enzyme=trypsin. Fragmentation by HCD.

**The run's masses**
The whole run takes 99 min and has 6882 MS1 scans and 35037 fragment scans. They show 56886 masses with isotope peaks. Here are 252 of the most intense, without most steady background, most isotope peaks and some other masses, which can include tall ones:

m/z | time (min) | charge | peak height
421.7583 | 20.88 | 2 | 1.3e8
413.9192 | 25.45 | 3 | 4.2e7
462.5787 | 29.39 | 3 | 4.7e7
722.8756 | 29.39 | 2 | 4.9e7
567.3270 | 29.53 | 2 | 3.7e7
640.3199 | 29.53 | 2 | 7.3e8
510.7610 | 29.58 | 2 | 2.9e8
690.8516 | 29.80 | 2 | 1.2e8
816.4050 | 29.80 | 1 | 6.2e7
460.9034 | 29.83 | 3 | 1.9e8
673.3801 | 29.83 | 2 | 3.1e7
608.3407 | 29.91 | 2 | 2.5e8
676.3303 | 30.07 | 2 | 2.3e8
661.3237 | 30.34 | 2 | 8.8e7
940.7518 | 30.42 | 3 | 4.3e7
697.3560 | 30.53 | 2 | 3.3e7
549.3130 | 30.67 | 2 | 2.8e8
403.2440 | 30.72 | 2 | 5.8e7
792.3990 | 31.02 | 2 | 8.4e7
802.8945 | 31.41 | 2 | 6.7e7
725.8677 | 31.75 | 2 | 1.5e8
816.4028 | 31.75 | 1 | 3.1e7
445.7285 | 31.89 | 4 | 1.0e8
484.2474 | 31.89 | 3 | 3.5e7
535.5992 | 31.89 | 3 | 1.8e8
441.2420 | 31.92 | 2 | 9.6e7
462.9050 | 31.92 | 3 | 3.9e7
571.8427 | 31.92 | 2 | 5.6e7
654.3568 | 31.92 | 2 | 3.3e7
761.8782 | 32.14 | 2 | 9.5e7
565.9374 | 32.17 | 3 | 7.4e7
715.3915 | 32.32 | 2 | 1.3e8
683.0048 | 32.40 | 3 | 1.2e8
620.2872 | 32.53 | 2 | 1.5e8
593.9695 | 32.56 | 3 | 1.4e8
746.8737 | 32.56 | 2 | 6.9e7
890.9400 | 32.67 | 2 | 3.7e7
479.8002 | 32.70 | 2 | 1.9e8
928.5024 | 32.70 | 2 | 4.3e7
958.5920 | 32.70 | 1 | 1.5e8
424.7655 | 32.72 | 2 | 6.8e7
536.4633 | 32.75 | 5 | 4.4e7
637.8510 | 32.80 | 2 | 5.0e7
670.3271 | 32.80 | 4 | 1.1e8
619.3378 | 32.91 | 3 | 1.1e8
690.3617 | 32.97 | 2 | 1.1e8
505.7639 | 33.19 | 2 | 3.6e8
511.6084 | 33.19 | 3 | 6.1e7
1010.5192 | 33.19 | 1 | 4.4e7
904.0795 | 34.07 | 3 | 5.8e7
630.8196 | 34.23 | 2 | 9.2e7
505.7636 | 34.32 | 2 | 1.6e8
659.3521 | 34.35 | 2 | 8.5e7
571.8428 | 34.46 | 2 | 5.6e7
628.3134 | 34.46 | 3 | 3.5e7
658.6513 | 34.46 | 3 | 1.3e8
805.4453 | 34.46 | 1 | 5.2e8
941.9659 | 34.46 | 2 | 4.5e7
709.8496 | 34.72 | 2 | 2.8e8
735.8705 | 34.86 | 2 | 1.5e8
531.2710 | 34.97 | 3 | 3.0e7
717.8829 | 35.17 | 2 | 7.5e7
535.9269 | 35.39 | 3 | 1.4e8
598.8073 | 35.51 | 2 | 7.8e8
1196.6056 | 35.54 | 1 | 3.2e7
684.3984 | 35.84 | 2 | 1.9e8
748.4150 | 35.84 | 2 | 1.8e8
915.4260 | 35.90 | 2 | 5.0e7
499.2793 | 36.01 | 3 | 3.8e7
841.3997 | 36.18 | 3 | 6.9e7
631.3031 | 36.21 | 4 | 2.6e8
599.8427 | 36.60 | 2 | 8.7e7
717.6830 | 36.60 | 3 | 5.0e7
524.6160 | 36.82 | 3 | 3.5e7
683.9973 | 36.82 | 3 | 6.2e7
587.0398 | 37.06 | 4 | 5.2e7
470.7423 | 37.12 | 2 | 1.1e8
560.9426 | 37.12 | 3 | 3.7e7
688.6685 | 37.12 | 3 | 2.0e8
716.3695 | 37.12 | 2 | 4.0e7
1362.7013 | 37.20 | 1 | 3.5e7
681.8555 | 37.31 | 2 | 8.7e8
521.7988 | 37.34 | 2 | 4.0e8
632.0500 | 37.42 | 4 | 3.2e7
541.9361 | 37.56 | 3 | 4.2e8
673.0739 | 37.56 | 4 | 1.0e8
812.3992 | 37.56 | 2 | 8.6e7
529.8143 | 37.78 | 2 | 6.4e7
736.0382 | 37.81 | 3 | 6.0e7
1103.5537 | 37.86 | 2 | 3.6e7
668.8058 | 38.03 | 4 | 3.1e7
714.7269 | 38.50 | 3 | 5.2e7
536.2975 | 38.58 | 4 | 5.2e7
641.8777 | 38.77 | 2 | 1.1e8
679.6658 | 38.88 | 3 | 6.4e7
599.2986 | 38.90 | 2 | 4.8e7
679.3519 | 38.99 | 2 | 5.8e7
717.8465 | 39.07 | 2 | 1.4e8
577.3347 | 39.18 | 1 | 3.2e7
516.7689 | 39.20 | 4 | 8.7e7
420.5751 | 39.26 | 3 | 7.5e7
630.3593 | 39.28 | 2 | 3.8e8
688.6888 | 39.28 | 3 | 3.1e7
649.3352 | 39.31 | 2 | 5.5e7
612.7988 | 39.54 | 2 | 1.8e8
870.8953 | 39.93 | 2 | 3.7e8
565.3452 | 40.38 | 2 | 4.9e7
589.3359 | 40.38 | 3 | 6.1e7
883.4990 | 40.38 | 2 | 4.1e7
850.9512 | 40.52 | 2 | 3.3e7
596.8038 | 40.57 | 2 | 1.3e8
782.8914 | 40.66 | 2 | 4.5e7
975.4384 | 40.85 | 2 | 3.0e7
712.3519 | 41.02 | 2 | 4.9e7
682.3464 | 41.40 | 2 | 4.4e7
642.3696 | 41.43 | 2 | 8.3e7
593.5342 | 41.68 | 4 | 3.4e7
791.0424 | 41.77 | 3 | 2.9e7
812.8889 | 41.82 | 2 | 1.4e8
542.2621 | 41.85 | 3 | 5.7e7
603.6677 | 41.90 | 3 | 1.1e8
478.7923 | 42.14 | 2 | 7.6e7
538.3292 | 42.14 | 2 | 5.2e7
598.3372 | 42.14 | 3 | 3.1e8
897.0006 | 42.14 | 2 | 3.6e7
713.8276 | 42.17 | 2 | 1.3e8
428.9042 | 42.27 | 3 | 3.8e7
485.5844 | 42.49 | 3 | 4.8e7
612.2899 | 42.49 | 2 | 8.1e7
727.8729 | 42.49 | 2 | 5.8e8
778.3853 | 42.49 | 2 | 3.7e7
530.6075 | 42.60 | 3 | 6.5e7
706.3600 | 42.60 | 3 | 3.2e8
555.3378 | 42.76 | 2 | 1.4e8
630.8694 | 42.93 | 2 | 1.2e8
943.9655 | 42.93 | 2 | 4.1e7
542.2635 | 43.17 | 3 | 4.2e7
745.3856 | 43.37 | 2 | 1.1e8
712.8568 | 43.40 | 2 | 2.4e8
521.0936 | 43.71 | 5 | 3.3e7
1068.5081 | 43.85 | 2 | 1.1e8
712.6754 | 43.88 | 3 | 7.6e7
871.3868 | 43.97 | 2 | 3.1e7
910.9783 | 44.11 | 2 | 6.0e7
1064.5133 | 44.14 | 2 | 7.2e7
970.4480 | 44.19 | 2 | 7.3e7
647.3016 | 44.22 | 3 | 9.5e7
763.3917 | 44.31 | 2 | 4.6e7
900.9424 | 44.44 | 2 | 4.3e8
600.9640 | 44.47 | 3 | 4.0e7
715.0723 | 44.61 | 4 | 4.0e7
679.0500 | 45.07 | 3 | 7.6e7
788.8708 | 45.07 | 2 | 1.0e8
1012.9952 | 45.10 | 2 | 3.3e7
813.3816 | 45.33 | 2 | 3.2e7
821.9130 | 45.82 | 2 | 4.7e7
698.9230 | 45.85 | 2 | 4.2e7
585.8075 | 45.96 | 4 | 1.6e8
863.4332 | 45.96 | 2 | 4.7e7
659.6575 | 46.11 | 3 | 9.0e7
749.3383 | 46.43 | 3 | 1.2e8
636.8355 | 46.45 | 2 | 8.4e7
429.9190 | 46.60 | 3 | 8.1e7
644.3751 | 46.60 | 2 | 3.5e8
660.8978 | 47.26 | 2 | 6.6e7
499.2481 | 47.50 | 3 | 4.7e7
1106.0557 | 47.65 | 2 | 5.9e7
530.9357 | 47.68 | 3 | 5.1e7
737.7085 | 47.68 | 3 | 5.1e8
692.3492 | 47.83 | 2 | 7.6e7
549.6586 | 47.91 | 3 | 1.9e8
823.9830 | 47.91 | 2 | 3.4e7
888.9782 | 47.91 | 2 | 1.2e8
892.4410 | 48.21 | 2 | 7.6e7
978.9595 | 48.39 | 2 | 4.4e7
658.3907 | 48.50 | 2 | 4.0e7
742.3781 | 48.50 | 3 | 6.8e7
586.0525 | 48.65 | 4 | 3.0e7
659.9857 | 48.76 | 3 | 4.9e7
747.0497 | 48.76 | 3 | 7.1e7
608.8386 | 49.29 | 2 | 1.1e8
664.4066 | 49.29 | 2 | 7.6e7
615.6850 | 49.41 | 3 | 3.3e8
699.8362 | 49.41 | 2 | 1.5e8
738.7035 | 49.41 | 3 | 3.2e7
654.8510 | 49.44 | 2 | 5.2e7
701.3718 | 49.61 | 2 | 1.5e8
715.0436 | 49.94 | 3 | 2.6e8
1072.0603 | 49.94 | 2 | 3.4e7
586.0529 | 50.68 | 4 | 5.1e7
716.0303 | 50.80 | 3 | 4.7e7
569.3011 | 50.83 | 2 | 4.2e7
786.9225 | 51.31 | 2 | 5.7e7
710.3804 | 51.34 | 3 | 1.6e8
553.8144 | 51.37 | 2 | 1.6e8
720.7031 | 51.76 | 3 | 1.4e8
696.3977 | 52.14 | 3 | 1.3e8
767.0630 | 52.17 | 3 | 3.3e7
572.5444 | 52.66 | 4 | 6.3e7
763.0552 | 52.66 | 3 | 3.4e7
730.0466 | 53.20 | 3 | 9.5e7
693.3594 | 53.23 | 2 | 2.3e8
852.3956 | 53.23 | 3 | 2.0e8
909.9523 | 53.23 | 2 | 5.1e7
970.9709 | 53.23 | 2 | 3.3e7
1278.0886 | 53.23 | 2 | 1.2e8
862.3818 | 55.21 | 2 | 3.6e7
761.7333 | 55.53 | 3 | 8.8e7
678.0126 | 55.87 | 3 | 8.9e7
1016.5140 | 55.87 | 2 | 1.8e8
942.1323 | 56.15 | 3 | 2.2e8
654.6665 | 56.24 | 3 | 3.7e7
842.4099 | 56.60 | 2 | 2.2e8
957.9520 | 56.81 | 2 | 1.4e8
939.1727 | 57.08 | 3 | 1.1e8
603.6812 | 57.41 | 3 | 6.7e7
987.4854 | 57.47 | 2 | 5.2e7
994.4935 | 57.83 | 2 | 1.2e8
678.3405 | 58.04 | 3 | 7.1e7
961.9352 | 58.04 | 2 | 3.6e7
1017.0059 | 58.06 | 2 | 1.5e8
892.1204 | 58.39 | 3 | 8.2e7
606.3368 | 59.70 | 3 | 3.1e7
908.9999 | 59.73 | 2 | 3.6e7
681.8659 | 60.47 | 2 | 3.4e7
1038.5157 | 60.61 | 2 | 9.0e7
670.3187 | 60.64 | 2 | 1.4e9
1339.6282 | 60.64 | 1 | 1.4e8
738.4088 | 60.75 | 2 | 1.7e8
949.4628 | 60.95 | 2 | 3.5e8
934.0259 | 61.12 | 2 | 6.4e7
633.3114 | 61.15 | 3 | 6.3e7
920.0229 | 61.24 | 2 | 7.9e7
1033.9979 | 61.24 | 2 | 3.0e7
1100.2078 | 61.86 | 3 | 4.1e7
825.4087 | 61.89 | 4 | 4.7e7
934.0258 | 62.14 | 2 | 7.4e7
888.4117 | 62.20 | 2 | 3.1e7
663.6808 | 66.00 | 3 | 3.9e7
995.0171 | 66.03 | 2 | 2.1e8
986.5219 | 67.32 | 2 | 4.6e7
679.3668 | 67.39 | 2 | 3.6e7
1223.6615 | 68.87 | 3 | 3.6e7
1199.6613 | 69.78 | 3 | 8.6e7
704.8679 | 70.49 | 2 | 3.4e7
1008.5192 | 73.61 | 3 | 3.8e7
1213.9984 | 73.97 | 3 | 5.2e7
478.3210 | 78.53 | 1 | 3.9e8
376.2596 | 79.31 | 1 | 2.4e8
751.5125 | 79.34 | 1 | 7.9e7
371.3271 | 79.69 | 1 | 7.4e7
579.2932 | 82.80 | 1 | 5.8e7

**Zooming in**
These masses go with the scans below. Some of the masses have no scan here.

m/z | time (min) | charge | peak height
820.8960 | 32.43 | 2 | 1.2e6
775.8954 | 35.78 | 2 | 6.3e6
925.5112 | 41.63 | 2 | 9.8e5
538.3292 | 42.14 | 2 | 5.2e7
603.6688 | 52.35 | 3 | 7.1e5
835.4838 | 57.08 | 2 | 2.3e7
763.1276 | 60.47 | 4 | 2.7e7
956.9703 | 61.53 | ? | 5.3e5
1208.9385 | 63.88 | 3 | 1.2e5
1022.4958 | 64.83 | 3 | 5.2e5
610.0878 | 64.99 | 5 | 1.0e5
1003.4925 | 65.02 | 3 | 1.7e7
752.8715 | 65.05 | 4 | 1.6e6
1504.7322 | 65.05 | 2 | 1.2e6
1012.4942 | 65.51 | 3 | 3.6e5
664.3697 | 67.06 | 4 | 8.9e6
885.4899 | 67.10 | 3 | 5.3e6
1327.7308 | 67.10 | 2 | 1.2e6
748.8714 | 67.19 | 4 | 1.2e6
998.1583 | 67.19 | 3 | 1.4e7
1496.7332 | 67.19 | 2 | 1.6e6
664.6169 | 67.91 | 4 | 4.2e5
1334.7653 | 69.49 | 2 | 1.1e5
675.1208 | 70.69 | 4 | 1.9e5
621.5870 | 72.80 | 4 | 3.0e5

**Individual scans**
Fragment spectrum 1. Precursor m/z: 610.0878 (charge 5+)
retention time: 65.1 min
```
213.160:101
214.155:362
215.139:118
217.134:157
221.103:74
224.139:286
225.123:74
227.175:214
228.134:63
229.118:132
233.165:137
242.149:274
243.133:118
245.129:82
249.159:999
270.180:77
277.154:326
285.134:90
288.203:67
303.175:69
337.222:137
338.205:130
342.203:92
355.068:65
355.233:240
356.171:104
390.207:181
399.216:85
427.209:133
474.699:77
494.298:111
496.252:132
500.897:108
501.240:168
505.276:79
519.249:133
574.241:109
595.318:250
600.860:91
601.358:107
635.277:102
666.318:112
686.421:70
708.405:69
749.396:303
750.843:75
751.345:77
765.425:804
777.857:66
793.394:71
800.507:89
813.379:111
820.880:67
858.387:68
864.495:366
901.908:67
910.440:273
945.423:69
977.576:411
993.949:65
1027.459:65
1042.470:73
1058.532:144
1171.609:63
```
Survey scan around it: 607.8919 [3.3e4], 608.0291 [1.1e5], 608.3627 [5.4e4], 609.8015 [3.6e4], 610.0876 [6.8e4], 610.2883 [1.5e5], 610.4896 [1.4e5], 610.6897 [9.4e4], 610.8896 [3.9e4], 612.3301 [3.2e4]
Possible identities:
#1 LYIAAFHM[+15.9949]PPSSGSAPVNLEPFFESAGR plus a calcium ion in place of two protons (+37.947 Da), site not determined	35%
#2 another sequence or form	65%
Fragment ions: a2+ 249.16, b2+ 277.15, y3+ 303.18, AFH internal 356.17, y4+ 390.21, AAFH internal 427.21, y5-H2O+ 501.24, y5+ 519.25, y6+ 666.32, y13++ 750.84, y13++ 13C 751.35, y14-NH3++ 777.86, y7+ 813.38, y15-H2O++ 820.88, y16++ 858.39, y17++ 901.91, y8+ 910.44, y18++ 945.42, y19++ 993.95, y20++ 1042.47

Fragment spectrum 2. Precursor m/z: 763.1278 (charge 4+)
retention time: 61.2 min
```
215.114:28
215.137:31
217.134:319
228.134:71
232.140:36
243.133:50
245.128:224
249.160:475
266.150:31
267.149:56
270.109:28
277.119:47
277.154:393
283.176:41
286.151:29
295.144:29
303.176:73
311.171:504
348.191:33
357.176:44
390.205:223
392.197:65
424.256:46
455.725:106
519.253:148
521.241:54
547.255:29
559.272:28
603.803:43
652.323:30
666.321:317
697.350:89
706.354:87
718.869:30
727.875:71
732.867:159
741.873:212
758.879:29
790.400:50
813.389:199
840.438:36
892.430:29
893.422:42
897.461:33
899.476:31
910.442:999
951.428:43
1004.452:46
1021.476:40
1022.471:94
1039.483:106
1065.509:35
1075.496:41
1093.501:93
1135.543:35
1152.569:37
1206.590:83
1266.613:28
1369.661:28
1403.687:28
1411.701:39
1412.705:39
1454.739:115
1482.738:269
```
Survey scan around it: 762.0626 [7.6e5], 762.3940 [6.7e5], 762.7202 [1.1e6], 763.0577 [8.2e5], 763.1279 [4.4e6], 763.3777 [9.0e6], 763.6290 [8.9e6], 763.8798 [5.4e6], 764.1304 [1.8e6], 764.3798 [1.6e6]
Possible identities:
#1 LYIAAFH[+57.0215]MPPSSGSAPVNLEPFFESAGR	25%
#2 LYIAAFHM[+57.0215]PPSSGSAPVNLEPFFESAGR	10%
#3 another sequence or form	65%
Localization is not certain.
Fragment ions for the first candidate: y2-NH3+ 215.11, LE-CO internal 215.14, PF-CO internal 217.13, NL internal 228.13, y2+ 232.14, LE internal 243.13, PF internal 245.13, a2+ 249.16, FF-CO internal 267.15, FE internal 277.12, b2+ 277.15, y3-NH3+ 286.15, FF internal 295.14, y3+ 303.18, PVN internal 311.17, YIA internal 348.19, NLE internal 357.18, y4+ 390.21, PFF internal 392.20, PVNL internal 424.26, y8++ 455.73, y5+ 519.25, EPFF internal 521.24, y6+ 666.32, y7+ 813.39, y8-NH3+ 893.42, y8+ 910.44, y9-H2O+ 1021.48, y9+ 1039.48, y10-NH3+ 1135.54, y10+ 1152.57, y11+ 1266.61

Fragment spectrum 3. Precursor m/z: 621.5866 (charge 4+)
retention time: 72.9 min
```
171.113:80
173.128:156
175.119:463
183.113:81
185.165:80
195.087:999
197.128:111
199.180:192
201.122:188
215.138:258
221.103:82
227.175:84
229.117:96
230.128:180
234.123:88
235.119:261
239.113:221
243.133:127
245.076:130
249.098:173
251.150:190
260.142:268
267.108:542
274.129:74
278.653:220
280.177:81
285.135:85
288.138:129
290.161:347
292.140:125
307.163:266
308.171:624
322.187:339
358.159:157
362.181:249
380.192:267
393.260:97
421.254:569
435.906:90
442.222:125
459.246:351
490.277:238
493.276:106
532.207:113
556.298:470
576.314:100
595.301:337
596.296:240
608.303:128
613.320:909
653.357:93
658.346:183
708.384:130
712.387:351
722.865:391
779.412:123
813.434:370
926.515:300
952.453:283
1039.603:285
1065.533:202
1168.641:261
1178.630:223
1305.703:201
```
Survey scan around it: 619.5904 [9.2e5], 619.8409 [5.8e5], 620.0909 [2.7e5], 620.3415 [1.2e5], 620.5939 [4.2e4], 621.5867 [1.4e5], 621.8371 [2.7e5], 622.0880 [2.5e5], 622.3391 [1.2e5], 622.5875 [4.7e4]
Possible identities:
#1 HGIIC[+71.0371]IEDLIHEILTVGPHFR	90%
Fragment ions: GI internal 171.11, TV-CO internal 173.13, y1+ 175.12, TV-H2O internal 183.11, b2+ 195.09, LT-H2O internal 197.13, II-CO internal 199.18, TV internal 201.12, LT internal 215.14, II internal 227.18, DL internal 229.12, y3++ 230.13, PH internal 235.12, HE-CO internal 239.11, IE internal 243.13, ED internal 245.08, HE-H2O internal 249.10, IH internal 251.15, IC[+71.0371]-CO internal 260.14, HE internal 267.11, y4++ 278.65, a3+ 280.18, HF internal 285.14, IC[+71.0371] internal 288.14, b3-H2O+ 290.16, GPH internal 292.14, y5++ 307.16, b3+ 308.17, y2+ 322.19, IED internal 358.16, IHE-H2O internal 362.18, IHE internal 380.19, a4+ 393.26, b4+ 421.25, y11+++ 435.91, y3-NH3+ 442.22, y3+ 459.25, LIHE internal 493.28, C[+71.0371]IED internal 532.21, y4+ 556.30, y10-NH3++ 576.31, b5+ 595.30, y5-NH3+ 596.30, y5+ 613.32, y11++ 653.36, b11++ 658.35, b6+ 708.38, y6+ 712.39, b12++ 722.87, b13++ 779.41, y7+ 813.43, y8+ 926.52, b8+ 952.45, y9+ 1039.60, b9+ 1065.53, y10+ 1168.64, b10+ 1178.63, y11+ 1305.70

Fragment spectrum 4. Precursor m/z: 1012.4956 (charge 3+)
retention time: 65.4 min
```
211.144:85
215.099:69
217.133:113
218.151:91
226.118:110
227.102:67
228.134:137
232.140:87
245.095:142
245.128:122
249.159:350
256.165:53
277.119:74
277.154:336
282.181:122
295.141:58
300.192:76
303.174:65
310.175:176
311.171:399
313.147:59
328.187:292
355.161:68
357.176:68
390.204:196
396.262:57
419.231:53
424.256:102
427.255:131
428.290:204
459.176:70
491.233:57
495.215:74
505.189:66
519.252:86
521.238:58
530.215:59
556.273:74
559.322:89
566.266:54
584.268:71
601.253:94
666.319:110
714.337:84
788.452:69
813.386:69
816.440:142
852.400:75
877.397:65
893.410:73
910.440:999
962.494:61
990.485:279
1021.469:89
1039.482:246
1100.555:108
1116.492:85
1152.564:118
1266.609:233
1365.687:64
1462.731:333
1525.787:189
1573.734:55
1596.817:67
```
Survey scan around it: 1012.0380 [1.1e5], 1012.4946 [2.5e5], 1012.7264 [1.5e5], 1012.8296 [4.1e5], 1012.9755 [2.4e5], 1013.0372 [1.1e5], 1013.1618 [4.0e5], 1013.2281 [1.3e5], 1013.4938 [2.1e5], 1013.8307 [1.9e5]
Possible identities: unidentified

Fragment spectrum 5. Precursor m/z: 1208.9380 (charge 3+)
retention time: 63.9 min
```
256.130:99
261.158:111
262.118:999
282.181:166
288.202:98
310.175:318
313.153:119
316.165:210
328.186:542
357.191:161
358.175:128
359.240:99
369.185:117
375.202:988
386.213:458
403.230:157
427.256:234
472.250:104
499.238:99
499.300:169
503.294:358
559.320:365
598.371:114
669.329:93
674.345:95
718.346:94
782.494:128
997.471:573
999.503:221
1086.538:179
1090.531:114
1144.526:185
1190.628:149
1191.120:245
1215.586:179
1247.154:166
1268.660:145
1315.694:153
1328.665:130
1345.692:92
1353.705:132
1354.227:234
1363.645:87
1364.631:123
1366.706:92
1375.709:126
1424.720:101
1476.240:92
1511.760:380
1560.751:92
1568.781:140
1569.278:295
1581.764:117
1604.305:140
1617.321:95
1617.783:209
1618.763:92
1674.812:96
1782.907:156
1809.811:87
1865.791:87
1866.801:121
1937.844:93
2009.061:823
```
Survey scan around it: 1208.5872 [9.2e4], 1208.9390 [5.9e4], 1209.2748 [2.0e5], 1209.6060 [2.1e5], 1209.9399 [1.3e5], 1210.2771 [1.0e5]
Possible identities: no peptide assigned

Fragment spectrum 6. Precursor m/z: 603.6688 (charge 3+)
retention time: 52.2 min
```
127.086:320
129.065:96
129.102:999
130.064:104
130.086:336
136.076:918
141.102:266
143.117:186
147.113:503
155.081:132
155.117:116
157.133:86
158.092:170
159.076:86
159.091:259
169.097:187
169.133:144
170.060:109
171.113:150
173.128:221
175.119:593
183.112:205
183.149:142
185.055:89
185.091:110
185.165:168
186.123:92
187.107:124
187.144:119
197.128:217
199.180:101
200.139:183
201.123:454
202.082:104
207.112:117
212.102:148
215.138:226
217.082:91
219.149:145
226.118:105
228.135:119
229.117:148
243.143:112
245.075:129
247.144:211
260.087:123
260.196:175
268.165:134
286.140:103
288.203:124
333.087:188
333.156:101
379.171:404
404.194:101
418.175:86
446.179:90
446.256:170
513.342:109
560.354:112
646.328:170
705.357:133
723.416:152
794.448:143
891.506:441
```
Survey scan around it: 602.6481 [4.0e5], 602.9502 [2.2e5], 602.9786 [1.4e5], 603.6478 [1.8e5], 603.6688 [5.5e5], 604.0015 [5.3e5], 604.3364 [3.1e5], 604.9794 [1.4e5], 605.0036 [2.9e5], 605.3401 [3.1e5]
Possible identities:
#1 LSSGDVFVIPAGH[+15.9949]PVAVK	40%
#2 another sequence or form	60%
Fragment ions: y1-H2O+ 129.10, y1-NH3+ 130.09, y1+ 147.11, a2+ 173.13, b2-H2O+ 183.11, b2+ 201.12, PAG internal 226.12, SGD internal 260.09, PVA internal 268.17, PAGH[+15.9949] internal 379.17, y9++ 446.26, y5+ 513.34, y7+ 723.42, y8+ 794.45, y9+ 891.51

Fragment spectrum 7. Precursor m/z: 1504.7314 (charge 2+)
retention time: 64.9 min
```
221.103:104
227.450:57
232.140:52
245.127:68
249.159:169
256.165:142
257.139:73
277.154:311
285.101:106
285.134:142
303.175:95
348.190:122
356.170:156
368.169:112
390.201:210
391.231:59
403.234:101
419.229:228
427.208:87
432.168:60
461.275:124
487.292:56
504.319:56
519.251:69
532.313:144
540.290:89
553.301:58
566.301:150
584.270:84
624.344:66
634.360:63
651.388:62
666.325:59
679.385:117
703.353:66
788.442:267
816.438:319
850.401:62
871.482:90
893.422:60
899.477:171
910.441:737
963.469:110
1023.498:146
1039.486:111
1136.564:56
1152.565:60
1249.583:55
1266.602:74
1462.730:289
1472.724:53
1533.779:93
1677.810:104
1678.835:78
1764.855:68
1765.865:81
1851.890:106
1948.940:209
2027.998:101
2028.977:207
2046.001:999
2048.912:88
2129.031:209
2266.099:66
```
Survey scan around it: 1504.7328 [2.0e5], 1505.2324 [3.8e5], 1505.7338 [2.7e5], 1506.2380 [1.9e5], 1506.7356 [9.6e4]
Possible identities:
#1 LYIAAFHM[+15.9949]PPSSGSAPVNLEPFFESAGR	98%
Fragment ions: y2+ 232.14, PF internal 245.13, a2+ 249.16, IAA internal 256.17, FH-CO internal 257.14, b2+ 277.15, HM[+15.9949] internal 285.10, FH internal 285.13, y3+ 303.18, YIA internal 348.19, AFH internal 356.17, IAAF internal 403.23, YIAA internal 419.23, AAFH internal 427.21, FHM[+15.9949] internal 432.17, b4+ 461.28, a5+ 504.32, y5+ 519.25, b5+ 532.31, PVNLE internal 553.30, a6+ 651.39, y6+ 666.33, b6+ 679.39, a7+ 788.44, b7+ 816.44, y8-NH3+ 893.42, b8-CH4SO+ 899.48, y8+ 910.44, b8+ 963.47, y20++ 1023.50, y9+ 1039.49, y10+ 1152.57, y11-NH3+ 1249.58, y11+ 1266.60, y13+ 1462.73, prec-CH4SO++ 1472.72, y14+ 1533.78, y16+ 1677.81, y17+ 1764.86, y17+ 13C 1765.87, y18+ 1851.89, y19+ 1948.94, y20-H2O+ 2028.00, y20-NH3+ 2028.98, y20+ 2046.00, y21-CH4SO+ 2129.03, y22-CH4SO+ 2266.10

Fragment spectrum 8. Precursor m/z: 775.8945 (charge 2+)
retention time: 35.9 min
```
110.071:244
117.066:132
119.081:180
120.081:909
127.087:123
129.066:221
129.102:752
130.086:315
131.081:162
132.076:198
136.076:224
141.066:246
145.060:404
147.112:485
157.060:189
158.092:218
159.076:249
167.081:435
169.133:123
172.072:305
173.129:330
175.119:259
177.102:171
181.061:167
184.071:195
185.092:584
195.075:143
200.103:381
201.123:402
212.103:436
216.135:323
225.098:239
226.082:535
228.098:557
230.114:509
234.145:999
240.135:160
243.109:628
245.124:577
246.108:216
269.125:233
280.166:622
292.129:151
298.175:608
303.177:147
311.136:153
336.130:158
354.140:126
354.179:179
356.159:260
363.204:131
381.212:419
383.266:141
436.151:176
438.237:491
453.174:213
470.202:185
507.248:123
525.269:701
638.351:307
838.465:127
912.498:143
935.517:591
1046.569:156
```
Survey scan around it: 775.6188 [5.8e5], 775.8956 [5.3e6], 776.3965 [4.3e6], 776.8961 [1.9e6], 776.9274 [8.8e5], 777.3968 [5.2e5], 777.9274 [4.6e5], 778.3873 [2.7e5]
Possible identities:
#1 SGTQNQPSLLSGFSK	99%
Fragment ions: a2+ 117.07, imm F 120.08, y1-H2O+ 129.10, y1-NH3+ 130.09, b2+ 145.06, y1+ 147.11, y2-H2O+ 216.14, b3-H2O+ 228.10, y2+ 234.15, b3+ 246.11, PSL-H2O internal 280.17, SGF internal 292.13, PSL internal 298.18, b4-H2O+ 356.16, y3-H2O+ 363.20, y3+ 381.21, y4+ 438.24, b5-H2O+ 470.20, y5+ 525.27, y6+ 638.35, y8+ 838.47, y9+ 935.52

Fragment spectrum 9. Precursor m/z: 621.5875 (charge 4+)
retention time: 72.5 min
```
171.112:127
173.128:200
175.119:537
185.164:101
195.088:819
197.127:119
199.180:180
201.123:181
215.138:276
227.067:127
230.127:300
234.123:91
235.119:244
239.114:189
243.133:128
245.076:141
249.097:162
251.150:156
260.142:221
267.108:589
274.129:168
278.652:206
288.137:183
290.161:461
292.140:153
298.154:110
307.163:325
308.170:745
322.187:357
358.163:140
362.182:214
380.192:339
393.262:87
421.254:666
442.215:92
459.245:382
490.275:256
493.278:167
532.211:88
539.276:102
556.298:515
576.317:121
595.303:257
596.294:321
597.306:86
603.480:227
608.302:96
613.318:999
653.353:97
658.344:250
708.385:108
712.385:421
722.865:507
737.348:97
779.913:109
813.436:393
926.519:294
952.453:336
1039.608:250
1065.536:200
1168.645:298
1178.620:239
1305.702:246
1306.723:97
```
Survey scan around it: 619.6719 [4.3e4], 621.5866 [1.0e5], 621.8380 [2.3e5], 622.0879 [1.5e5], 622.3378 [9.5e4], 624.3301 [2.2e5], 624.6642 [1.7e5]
Same precursor as scan 3 and at about the same time. The peaks in common include that scan's y5++, y6+, y7+, y8+, y9+, y10+, y11+ and y11++.
Possible identities:
#1 HGIIC[+71.0371]IEDLIHEILTVGPHFR	90%
Fragment ions: GI internal 171.11, TV-CO internal 173.13, y1+ 175.12, b2+ 195.09, LT-H2O internal 197.13, TV internal 201.12, LT internal 215.14, ED-H2O internal 227.07, y3++ 230.13, PH internal 235.12, HE-CO internal 239.11, IE internal 243.13, ED internal 245.08, HE-H2O internal 249.10, IH internal 251.15, IC[+71.0371]-CO internal 260.14, HE internal 267.11, y4++ 278.65, IC[+71.0371] internal 288.14, b3-H2O+ 290.16, GPH internal 292.14, b5++ 298.15, y5++ 307.16, b3+ 308.17, y2+ 322.19, IED internal 358.16, IHE-H2O internal 362.18, IHE internal 380.19, a4+ 393.26, b4+ 421.25, y3-NH3+ 442.22, y3+ 459.25, LIHE internal 493.28, y4-NH3+ 539.28, y4+ 556.30, y10-NH3++ 576.32, b5+ 595.30, y5-NH3+ 596.29, y5+ 613.32, y11++ 653.35, b11++ 658.34, b6+ 708.39, y6+ 712.39, b12++ 722.87, y7+ 813.44, y8+ 926.52, b8+ 952.45, y9+ 1039.61, b9+ 1065.54, y10+ 1168.65, b10+ 1178.62, y11+ 1305.70

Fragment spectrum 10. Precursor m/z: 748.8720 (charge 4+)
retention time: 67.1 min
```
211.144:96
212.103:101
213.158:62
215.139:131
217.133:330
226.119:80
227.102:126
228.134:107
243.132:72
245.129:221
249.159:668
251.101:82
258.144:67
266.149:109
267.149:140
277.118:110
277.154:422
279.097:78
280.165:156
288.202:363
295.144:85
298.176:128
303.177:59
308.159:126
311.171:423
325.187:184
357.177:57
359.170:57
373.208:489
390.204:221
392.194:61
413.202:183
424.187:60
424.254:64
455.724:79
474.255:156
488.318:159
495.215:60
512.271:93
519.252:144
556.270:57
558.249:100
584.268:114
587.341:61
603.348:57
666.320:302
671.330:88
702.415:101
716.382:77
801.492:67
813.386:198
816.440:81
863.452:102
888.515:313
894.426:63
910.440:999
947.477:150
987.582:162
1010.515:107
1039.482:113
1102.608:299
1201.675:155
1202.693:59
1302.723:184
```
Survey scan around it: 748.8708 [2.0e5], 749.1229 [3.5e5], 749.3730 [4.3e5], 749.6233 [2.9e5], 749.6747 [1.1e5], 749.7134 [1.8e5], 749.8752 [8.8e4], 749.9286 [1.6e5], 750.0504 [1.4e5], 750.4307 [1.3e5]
Relative to scan 7, the neutral mass is about 15.99 Da lighter. Recurring here: scan 7's b2+, b7+, y3+, y5+, y6+, y8+ and y9+. Moved by the same mass: scan 7's b8+ to 947.48.
Possible identities:
#1 LYIAAFHMPPSSGSAPVNLEPFFESAGR	90%
Fragment ions: a2+ 249.16, b2+ 277.15, y3+ 303.18, PVN internal 311.17, NLE internal 357.18, PFF internal 392.19, FFE internal 424.19, PVNL internal 424.25, y8++ 455.72, y5+ 519.25, y6+ 666.32, y7+ 813.39, b7+ 816.44, y8+ 910.44, b8+ 947.48, y9+ 1039.48

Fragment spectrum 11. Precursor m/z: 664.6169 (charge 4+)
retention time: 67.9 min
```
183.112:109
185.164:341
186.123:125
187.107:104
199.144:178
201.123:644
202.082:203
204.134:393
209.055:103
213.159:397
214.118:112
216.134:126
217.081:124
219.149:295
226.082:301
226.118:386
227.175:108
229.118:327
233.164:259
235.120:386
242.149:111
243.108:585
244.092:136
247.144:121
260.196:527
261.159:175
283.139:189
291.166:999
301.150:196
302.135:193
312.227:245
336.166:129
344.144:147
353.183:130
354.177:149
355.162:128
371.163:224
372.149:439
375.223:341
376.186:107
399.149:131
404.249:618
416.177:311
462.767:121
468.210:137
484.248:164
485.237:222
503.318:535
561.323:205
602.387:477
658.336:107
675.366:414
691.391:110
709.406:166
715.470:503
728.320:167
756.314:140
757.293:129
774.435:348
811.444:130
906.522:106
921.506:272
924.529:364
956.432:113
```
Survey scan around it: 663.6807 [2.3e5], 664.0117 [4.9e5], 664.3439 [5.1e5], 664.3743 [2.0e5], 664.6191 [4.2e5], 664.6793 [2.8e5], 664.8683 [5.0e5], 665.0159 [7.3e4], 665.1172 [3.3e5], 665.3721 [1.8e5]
Possible identities:
#1 SKPHTIFLPQQTDADFILVVLSGK picked at isotope +1	35%
#2 SKPHTIFLPQQ[+0.9840]TDADFILVVLSGK	30%
#3 SKPHTIFLPQ[+0.9840]QTDADFILVVLSGK	20%
#4 another sequence or form	15%
Fragment ions for the first candidate: y2-H2O+ 186.12, y2-NH3+ 187.11, y2+ 204.13, b2+ 216.13, y3+ 291.17, LVV internal 312.23, PHT internal 336.17, PQQ internal 354.18, DFI internal 376.19, y4+ 404.25, QTDA internal 416.18, b8++ 462.77, y5+ 503.32, y6+ 602.39, PHTIFL internal 709.41, y7+ 715.47, b7+ 811.44, b8-H2O+ 906.52, b8+ 924.53

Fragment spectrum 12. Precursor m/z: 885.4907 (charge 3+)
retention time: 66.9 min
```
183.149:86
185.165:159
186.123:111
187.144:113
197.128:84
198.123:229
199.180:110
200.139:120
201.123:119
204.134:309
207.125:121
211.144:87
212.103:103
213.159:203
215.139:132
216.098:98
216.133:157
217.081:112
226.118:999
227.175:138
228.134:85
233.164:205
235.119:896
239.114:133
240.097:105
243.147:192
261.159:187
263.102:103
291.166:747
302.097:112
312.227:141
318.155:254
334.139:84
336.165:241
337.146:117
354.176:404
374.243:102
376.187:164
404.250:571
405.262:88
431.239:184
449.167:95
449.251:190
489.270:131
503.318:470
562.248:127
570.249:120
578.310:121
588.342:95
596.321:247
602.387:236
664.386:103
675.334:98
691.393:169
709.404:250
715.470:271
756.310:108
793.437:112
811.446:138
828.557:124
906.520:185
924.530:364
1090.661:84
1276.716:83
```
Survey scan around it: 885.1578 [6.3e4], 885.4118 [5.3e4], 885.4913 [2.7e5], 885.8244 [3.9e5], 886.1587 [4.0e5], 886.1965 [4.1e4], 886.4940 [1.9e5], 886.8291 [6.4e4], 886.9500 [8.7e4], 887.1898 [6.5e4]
Possible identities:
#1 SKPHTIFLPQQTDADFILVVLSGK	99%
Fragment ions: y2-H2O+ 186.12, b2-H2O+ 198.12, y2+ 204.13, b2+ 216.13, y3+ 291.17, DAD internal 302.10, LVV internal 312.23, PHT-H2O internal 318.16, ADF internal 334.14, PHT internal 336.17, PQQ internal 354.18, IFL internal 374.24, DFI internal 376.19, y4+ 404.25, DADF internal 449.17, PHTI internal 449.25, DFIL internal 489.27, y5+ 503.32, PQQTD internal 570.25, PHTIF internal 596.32, y6+ 602.39, PHTIFL internal 709.40, y7+ 715.47, b7-H2O+ 793.44, b7+ 811.45, y8+ 828.56, b8-H2O+ 906.52, b8+ 924.53, y10+ 1090.66, y12+ 1276.72

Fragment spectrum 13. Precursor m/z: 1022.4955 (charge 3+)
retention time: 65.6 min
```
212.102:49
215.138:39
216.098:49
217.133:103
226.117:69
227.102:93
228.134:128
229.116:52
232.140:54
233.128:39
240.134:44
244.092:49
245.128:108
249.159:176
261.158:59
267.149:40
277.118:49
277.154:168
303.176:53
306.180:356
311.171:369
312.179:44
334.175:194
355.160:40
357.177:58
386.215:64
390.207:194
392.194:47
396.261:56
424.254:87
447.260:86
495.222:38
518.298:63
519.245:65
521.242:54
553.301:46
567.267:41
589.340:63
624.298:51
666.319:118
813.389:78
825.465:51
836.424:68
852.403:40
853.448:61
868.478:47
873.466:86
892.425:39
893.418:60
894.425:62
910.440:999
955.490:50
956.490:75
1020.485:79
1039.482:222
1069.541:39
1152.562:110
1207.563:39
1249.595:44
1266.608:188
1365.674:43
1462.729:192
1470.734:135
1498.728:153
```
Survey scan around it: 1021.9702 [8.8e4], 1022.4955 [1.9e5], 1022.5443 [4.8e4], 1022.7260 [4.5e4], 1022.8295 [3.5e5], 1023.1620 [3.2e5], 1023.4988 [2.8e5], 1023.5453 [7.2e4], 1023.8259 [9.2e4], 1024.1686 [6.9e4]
Compared with scan 7, the neutral mass is about 57.02 Da heavier. Shared peaks include scan 7's y3+, y5+, y6+, y8+, y9+, y10+, y11+ and y13+. Shifted by that mass: scan 7's b2+ to 334.18, b4+ to 518.30, b5+ to 589.34, b7+ to 873.47, b8+ to 1020.49.
Possible identities:
#1 [+57.0215]-LYIAAFHM[+15.9949]PPSSGSAPVNLEPFFESAGR	70%
#2 another sequence or form	30%
Fragment ions: GSA internal 216.10, PF-CO internal 217.13, EP internal 227.10, NL internal 228.13, y2+ 232.14, PF internal 245.13, YI-CO internal 249.16, FE internal 277.12, YI internal 277.15, y3+ 303.18, a2+ 306.18, PVN internal 311.17, b2+ 334.18, NLE internal 357.18, y4+ 390.21, PFF internal 392.19, PVNL internal 424.25, b3+ 447.26, b4+ 518.30, y5+ 519.25, EPFF internal 521.24, b5+ 589.34, y6+ 666.32, y7+ 813.39, b7+ 873.47, y8-H2O+ 892.43, y8-NH3+ 893.42, y8-NH3+ 13C 894.43, y8+ 910.44, b8-CH4SO+ 956.49, b8+ 1020.49, y9+ 1039.48, y10+ 1152.56, y11-NH3+ 1249.60, y11+ 1266.61, y12+ 1365.67, y13+ 1462.73

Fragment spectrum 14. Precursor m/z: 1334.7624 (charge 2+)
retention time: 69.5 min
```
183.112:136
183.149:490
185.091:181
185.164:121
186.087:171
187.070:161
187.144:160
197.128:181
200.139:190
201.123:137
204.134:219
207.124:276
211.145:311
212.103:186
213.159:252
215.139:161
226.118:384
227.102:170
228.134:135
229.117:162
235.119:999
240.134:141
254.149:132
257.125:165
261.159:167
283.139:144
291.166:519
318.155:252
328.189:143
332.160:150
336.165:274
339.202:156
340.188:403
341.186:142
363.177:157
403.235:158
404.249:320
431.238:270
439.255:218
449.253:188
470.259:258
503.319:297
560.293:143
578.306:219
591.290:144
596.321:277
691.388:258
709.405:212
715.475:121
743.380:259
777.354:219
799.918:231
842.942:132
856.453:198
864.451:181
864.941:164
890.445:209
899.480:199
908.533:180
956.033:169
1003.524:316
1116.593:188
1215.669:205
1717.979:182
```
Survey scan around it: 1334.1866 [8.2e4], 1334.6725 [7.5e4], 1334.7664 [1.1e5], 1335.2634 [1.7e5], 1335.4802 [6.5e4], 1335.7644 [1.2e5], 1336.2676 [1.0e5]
Possible identities:
#1 AK[+43.0058]PHTIFLPQHIDADLILVVLSGK	30%
#2 [+43.0058]-AKPHTIFLPQHIDADLILVVLSGK	5%
#3 another sequence or form	65%
Localization is not certain.
Fragment ions for the first candidate: y2+ 204.13, b2-NH3+ 226.12, y3+ 291.17, y4+ 404.25, y5+ 503.32, b5-H2O+ 560.29, b5+ 578.31, b6+ 691.39, y7+ 715.48, b15++ 864.45, y16+ 1717.98

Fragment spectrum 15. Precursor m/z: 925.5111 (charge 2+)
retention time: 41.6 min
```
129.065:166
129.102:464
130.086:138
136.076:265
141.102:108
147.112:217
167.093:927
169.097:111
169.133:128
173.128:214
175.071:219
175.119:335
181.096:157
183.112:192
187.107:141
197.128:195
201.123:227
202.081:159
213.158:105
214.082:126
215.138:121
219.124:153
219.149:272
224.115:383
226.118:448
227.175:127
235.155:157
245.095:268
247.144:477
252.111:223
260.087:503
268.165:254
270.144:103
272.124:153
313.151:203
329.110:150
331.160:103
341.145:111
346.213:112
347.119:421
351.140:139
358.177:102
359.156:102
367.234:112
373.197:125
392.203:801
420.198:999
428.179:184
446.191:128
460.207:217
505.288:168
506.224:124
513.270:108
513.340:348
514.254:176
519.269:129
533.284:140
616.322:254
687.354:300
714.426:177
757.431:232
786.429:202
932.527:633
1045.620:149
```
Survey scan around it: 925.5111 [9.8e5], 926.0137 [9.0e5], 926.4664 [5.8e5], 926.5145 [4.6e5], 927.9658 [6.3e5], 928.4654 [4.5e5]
Possible identities:
#1 LSSGDVFVIPAGH[+57.0215]PVAVK	35%
#2 another sequence or form	65%
Fragment ions: y1-H2O+ 129.10, y1-NH3+ 130.09, y1+ 147.11, a2+ 173.13, b2-H2O+ 183.11, b2+ 201.12, b3-H2O+ 270.14, b5+ 460.21, y5+ 513.34, y9+ 932.53, y10+ 1045.62

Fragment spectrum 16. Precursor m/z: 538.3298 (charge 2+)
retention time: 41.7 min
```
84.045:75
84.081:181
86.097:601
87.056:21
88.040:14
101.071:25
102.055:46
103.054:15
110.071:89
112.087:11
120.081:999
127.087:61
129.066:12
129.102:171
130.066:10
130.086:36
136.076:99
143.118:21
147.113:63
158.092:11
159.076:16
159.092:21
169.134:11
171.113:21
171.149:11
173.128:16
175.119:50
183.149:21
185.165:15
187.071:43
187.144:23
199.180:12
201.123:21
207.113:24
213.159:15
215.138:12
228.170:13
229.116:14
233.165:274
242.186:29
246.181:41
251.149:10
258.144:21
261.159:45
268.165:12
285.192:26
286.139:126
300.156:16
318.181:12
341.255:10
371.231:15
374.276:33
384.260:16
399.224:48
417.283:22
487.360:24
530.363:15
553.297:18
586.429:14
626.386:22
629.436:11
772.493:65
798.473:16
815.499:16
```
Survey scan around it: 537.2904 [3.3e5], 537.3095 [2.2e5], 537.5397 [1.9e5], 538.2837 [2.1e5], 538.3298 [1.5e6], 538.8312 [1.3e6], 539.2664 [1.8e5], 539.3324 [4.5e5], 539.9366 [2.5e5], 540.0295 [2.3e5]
Possible identities:
#1 FLGEVLK[+43.0058]VK	65%
#2 another sequence or form	35%
Fragment ions: imm E-H2O 84.05, imm K-NH3 84.08, imm L/I 86.10, imm E 102.06, imm F 120.08, y1-H2O+ 129.10, y1-NH3+ 130.09, LG-CO internal 143.12, y1+ 147.11, GE-CO internal 159.08, LG internal 171.11, VL-CO internal 185.17, GE internal 187.07, EV-CO internal 201.12, VL internal 213.16, y2-H2O+ 228.17, EV internal 229.12, a2+ 233.17, y2+ 246.18, b2+ 261.16, LK[+43.0058] internal 285.19, GEV internal 286.14, LGE internal 300.16, b3+ 318.18, y6-NH3++ 371.23, VLK[+43.0058] internal 384.26, LGEV internal 399.22, y3+ 417.28, y4+ 530.36, y5+ 629.44, y7-NH3+ 798.47, y7+ 815.50

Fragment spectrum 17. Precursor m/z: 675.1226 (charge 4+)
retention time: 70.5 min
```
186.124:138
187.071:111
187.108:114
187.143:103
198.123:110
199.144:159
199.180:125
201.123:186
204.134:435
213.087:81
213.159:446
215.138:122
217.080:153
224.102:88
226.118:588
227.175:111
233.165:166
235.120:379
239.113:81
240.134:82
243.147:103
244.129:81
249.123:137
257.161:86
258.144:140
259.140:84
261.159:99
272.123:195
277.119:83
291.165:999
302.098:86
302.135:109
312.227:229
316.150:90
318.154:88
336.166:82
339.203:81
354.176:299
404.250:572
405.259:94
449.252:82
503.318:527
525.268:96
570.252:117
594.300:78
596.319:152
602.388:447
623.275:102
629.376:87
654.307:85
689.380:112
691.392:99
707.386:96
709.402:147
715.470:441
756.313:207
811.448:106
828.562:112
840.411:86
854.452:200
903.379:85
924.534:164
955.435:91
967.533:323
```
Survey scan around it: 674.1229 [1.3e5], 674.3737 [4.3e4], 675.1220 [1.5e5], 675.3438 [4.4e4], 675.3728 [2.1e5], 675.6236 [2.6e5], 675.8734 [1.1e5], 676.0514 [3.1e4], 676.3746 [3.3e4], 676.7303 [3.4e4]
Against scan 12, this peptide measures about 43.01 Da heavier. The peaks in common include scan 12's y2+, y3+, y4+, y5+, y6+, y7+ and y8+. Shifted by that mass: scan 12's b2+ to 259.14, b7+ to 854.45, b8+ to 967.53.
Possible identities:
#1 SK[+43.0058]PHTIFLPQQTDADFILVVLSGK	70%
#2 [+43.0058]-SKPHTIFLPQQTDADFILVVLSGK	15%
Localization is not certain.
Fragment ions for the first candidate: y2-H2O+ 186.12, y2-NH3+ 187.11, y2+ 204.13, LSG-H2O internal 240.13, LSG internal 258.14, b2+ 259.14, y3+ 291.17, DAD internal 302.10, LVV internal 312.23, PHT-H2O internal 318.15, PHT internal 336.17, LPQ internal 339.20, PQQ internal 354.18, y4+ 404.25, PHTI internal 449.25, y5+ 503.32, PQQTD internal 570.25, b5+ 594.30, PHTIF internal 596.32, y6+ 602.39, y13++ 689.38, b6+ 707.39, PHTIFL internal 709.40, y7+ 715.47, y8+ 828.56, b7+ 854.45, b8+ 967.53

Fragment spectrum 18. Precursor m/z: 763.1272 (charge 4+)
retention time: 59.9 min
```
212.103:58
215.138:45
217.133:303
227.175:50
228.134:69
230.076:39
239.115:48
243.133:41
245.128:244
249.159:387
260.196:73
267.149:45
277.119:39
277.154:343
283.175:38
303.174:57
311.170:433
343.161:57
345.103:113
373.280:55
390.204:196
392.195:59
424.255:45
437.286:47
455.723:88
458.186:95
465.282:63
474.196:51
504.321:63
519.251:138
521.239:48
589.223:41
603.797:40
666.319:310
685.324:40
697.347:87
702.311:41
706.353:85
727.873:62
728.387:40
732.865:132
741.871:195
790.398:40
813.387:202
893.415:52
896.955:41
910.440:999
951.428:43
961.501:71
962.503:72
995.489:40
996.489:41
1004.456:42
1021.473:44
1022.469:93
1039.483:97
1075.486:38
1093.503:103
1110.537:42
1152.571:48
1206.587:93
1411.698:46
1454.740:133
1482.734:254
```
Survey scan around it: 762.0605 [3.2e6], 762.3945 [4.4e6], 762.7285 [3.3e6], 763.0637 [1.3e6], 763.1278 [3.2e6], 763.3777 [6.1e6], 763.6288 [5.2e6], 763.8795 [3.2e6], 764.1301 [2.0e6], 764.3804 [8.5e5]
Possible identities:
#1 LYIAAFH[+57.0215]MPPSSGSAPVNLEPFFESAGR	25%
#2 LYIAAFHM[+57.0215]PPSSGSAPVNLEPFFESAGR	10%
#3 another sequence or form	65%
Localization is not certain.
Fragment ions for the first candidate: LE-CO internal 215.14, PF-CO internal 217.13, NL internal 228.13, LE internal 243.13, PF internal 245.13, a2+ 249.16, FE internal 277.12, b2+ 277.15, y3+ 303.17, PVN internal 311.17, PFF internal 392.20, PVNL internal 424.26, y8++ 455.72, y5+ 519.25, EPFF internal 521.24, y6+ 666.32, y7+ 813.39, y8-NH3+ 893.42, y8+ 910.44, y9-H2O+ 1021.47, y9+ 1039.48, b21-NH3++ 1110.54, y10+ 1152.57

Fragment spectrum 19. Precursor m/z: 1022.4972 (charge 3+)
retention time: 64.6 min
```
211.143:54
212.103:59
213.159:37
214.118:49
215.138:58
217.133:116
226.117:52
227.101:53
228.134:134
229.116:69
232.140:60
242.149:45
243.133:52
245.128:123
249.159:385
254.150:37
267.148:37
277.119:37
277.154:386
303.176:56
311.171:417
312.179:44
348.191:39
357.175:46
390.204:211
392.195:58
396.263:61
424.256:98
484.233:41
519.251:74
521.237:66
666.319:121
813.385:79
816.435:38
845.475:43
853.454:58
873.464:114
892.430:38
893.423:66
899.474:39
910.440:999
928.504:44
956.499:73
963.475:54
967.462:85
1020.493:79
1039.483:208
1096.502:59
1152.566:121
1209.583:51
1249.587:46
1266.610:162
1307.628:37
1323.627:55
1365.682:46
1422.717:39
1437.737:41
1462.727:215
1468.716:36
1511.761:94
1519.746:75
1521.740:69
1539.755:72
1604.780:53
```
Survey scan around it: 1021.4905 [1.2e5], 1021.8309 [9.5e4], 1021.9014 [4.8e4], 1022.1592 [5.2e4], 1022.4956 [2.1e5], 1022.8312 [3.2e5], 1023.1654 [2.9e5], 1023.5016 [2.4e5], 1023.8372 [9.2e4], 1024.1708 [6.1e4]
Relative to scan 7, this peptide measures about 57.02 Da heavier. The peaks in common include that scan's y3+, y5+, y6+, y8+, y9+, y10+, y11+ and y13+. Shifted by that mass: scan 7's b7+ to 873.46, b8+ to 1020.49.
Possible identities:
#1 LYIAAFH[+57.0215]M[+15.9949]PPSSGSAPVNLEPFFESAGR	60%
#2 another sequence or form	40%
Fragment ions: VN internal 214.12, LE-CO internal 215.14, PF-CO internal 217.13, EP internal 227.10, NL internal 228.13, y2+ 232.14, LE internal 243.13, PF internal 245.13, a2+ 249.16, FE internal 277.12, b2+ 277.15, y3+ 303.18, PVN internal 311.17, YIA internal 348.19, NLE internal 357.18, y4+ 390.20, PFF internal 392.20, PVNL internal 424.26, AAFH[+57.0215] internal 484.23, y5+ 519.25, EPFF internal 521.24, y6+ 666.32, y7+ 813.39, b7+ 873.46, y8-H2O+ 892.43, y8-NH3+ 893.42, y8+ 910.44, b8-CH4SO+ 956.50, b8+ 1020.49, y9+ 1039.48, y10+ 1152.57, y11-NH3+ 1249.59, y11+ 1266.61, y12+ 1365.68, y13+ 1462.73, b14-CH4SO+ 1468.72, b15-CH4SO+ 1539.76

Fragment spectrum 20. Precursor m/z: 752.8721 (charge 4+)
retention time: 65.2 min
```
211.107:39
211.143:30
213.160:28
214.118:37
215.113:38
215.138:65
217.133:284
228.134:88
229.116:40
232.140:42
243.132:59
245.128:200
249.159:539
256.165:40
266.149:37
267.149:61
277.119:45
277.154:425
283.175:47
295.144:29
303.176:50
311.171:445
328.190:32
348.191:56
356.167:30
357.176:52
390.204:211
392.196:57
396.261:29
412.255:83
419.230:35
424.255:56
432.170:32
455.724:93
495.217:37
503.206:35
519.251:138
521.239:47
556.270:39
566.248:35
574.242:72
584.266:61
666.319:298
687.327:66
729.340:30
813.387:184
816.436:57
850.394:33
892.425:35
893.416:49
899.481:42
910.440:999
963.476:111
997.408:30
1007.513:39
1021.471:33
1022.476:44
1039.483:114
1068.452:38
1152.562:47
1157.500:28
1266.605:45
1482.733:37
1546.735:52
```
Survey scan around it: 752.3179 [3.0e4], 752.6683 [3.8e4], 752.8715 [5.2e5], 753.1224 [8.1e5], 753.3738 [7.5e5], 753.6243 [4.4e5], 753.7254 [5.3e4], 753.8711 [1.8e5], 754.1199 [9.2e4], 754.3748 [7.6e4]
Same neutral mass as scan 7, in a different charge state and at about the same time. The peaks in common include scan 7's y2+, y3+, y5+, y6+, y8+, y9+, y10+ and y11+.
Possible identities:
#1 LYIAAFHM[+15.9949]PPSSGSAPVNLEPFFESAGR	98%
Fragment ions: VN internal 214.12, y2-NH3+ 215.11, LE-CO internal 215.14, PF-CO internal 217.13, NL internal 228.13, y2+ 232.14, LE internal 243.13, PF internal 245.13, a2+ 249.16, IAA internal 256.17, FF-CO internal 267.15, FE internal 277.12, b2+ 277.15, FF internal 295.14, y3+ 303.18, PVN internal 311.17, YIA internal 348.19, NLE internal 357.18, y4+ 390.20, PFF internal 392.20, YIAA internal 419.23, PVNL internal 424.26, FHM[+15.9949] internal 432.17, y8++ 455.72, AFHM[+15.9949] internal 503.21, y5+ 519.25, EPFF internal 521.24, y6+ 666.32, b14-H2O++ 729.34, y7+ 813.39, b7+ 816.44, y8-H2O+ 892.43, y8-NH3+ 893.42, b8-CH4SO+ 899.48, y8+ 910.44, b8+ 963.48, y9-H2O+ 1021.47, y9+ 1039.48, y10+ 1152.56, y11+ 1266.61, b15-CH4SO+ 1482.73, b15+ 1546.74

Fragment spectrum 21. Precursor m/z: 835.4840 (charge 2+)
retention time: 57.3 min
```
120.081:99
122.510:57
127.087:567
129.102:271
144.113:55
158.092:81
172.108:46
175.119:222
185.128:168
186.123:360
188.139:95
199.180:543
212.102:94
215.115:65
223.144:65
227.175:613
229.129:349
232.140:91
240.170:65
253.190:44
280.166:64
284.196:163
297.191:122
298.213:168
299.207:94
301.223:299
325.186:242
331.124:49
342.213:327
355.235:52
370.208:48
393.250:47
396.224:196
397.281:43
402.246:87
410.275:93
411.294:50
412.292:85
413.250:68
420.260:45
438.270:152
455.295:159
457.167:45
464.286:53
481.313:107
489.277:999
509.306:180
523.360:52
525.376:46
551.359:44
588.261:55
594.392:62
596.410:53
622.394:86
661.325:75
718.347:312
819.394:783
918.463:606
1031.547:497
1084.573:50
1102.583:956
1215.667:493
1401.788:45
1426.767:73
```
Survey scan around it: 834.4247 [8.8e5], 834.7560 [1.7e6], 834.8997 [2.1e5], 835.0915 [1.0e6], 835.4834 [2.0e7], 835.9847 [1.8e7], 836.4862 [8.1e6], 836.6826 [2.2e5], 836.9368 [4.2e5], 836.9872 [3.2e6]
Possible identities:
#1 LRGKVALITGGDSGIGR	85%
#2 another sequence or form	15%
Fragment ions: y1-NH3+ 158.09, y1+ 175.12, y2-NH3+ 215.12, y2+ 232.14, VAL internal 284.20, ALI internal 298.21, KVA internal 299.21, TGGD internal 331.12, VALI internal 397.28, y4+ 402.25, KVAL internal 412.29, y5+ 489.28, y7+ 661.33, y8+ 718.35, y9+ 819.39, y13+ 1215.67

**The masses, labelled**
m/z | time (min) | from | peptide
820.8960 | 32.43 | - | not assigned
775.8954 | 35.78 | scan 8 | SGTQNQPSLLSGFSK
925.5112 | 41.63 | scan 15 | LSSGDVFVIPAGH[+57.0215]PVAVK (only a guess)
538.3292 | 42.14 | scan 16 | FLGEVLK[+43.0058]VK (uncertain)
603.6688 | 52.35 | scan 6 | LSSGDVFVIPAGH[+15.9949]PVAVK (only a guess)
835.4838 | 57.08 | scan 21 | LRGKVALITGGDSGIGR
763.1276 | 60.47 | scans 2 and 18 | LYIAAFH[+57.0215]MPPSSGSAPVNLEPFFESAGR (only a guess)
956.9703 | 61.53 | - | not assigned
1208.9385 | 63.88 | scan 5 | not assigned
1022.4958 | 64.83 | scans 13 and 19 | [+57.0215]-LYIAAFHM[+15.9949]PPSSGSAPVNLEPFFESAGR (uncertain)
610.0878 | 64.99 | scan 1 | LYIAAFHM[+15.9949]PPSSGSAPVNLEPFFESAGR with a calcium ion in place of two protons (+37.947 Da); the site is not settled (only a guess)
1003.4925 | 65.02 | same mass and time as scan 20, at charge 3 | LYIAAFHM[+15.9949]PPSSGSAPVNLEPFFESAGR
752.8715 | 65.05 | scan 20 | LYIAAFHM[+15.9949]PPSSGSAPVNLEPFFESAGR
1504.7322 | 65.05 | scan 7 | LYIAAFHM[+15.9949]PPSSGSAPVNLEPFFESAGR
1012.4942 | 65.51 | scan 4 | not assigned
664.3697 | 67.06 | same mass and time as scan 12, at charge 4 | SKPHTIFLPQQTDADFILVVLSGK
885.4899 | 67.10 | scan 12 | SKPHTIFLPQQTDADFILVVLSGK
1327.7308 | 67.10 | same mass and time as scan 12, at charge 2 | SKPHTIFLPQQTDADFILVVLSGK
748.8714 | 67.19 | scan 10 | LYIAAFHMPPSSGSAPVNLEPFFESAGR
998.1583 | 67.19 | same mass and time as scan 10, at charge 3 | LYIAAFHMPPSSGSAPVNLEPFFESAGR
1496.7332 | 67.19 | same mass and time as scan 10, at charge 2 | LYIAAFHMPPSSGSAPVNLEPFFESAGR
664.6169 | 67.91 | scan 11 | SKPHTIFLPQQTDADFILVVLSGK picked at isotope +1 (modification uncertain)
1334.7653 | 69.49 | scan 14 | AK[+43.0058]PHTIFLPQHIDADLILVVLSGK (only a guess)
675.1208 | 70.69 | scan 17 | SK[+43.0058]PHTIFLPQQTDADFILVVLSGK (site uncertain)
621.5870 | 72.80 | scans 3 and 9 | HGIIC[+71.0371]IEDLIHEILTVGPHFR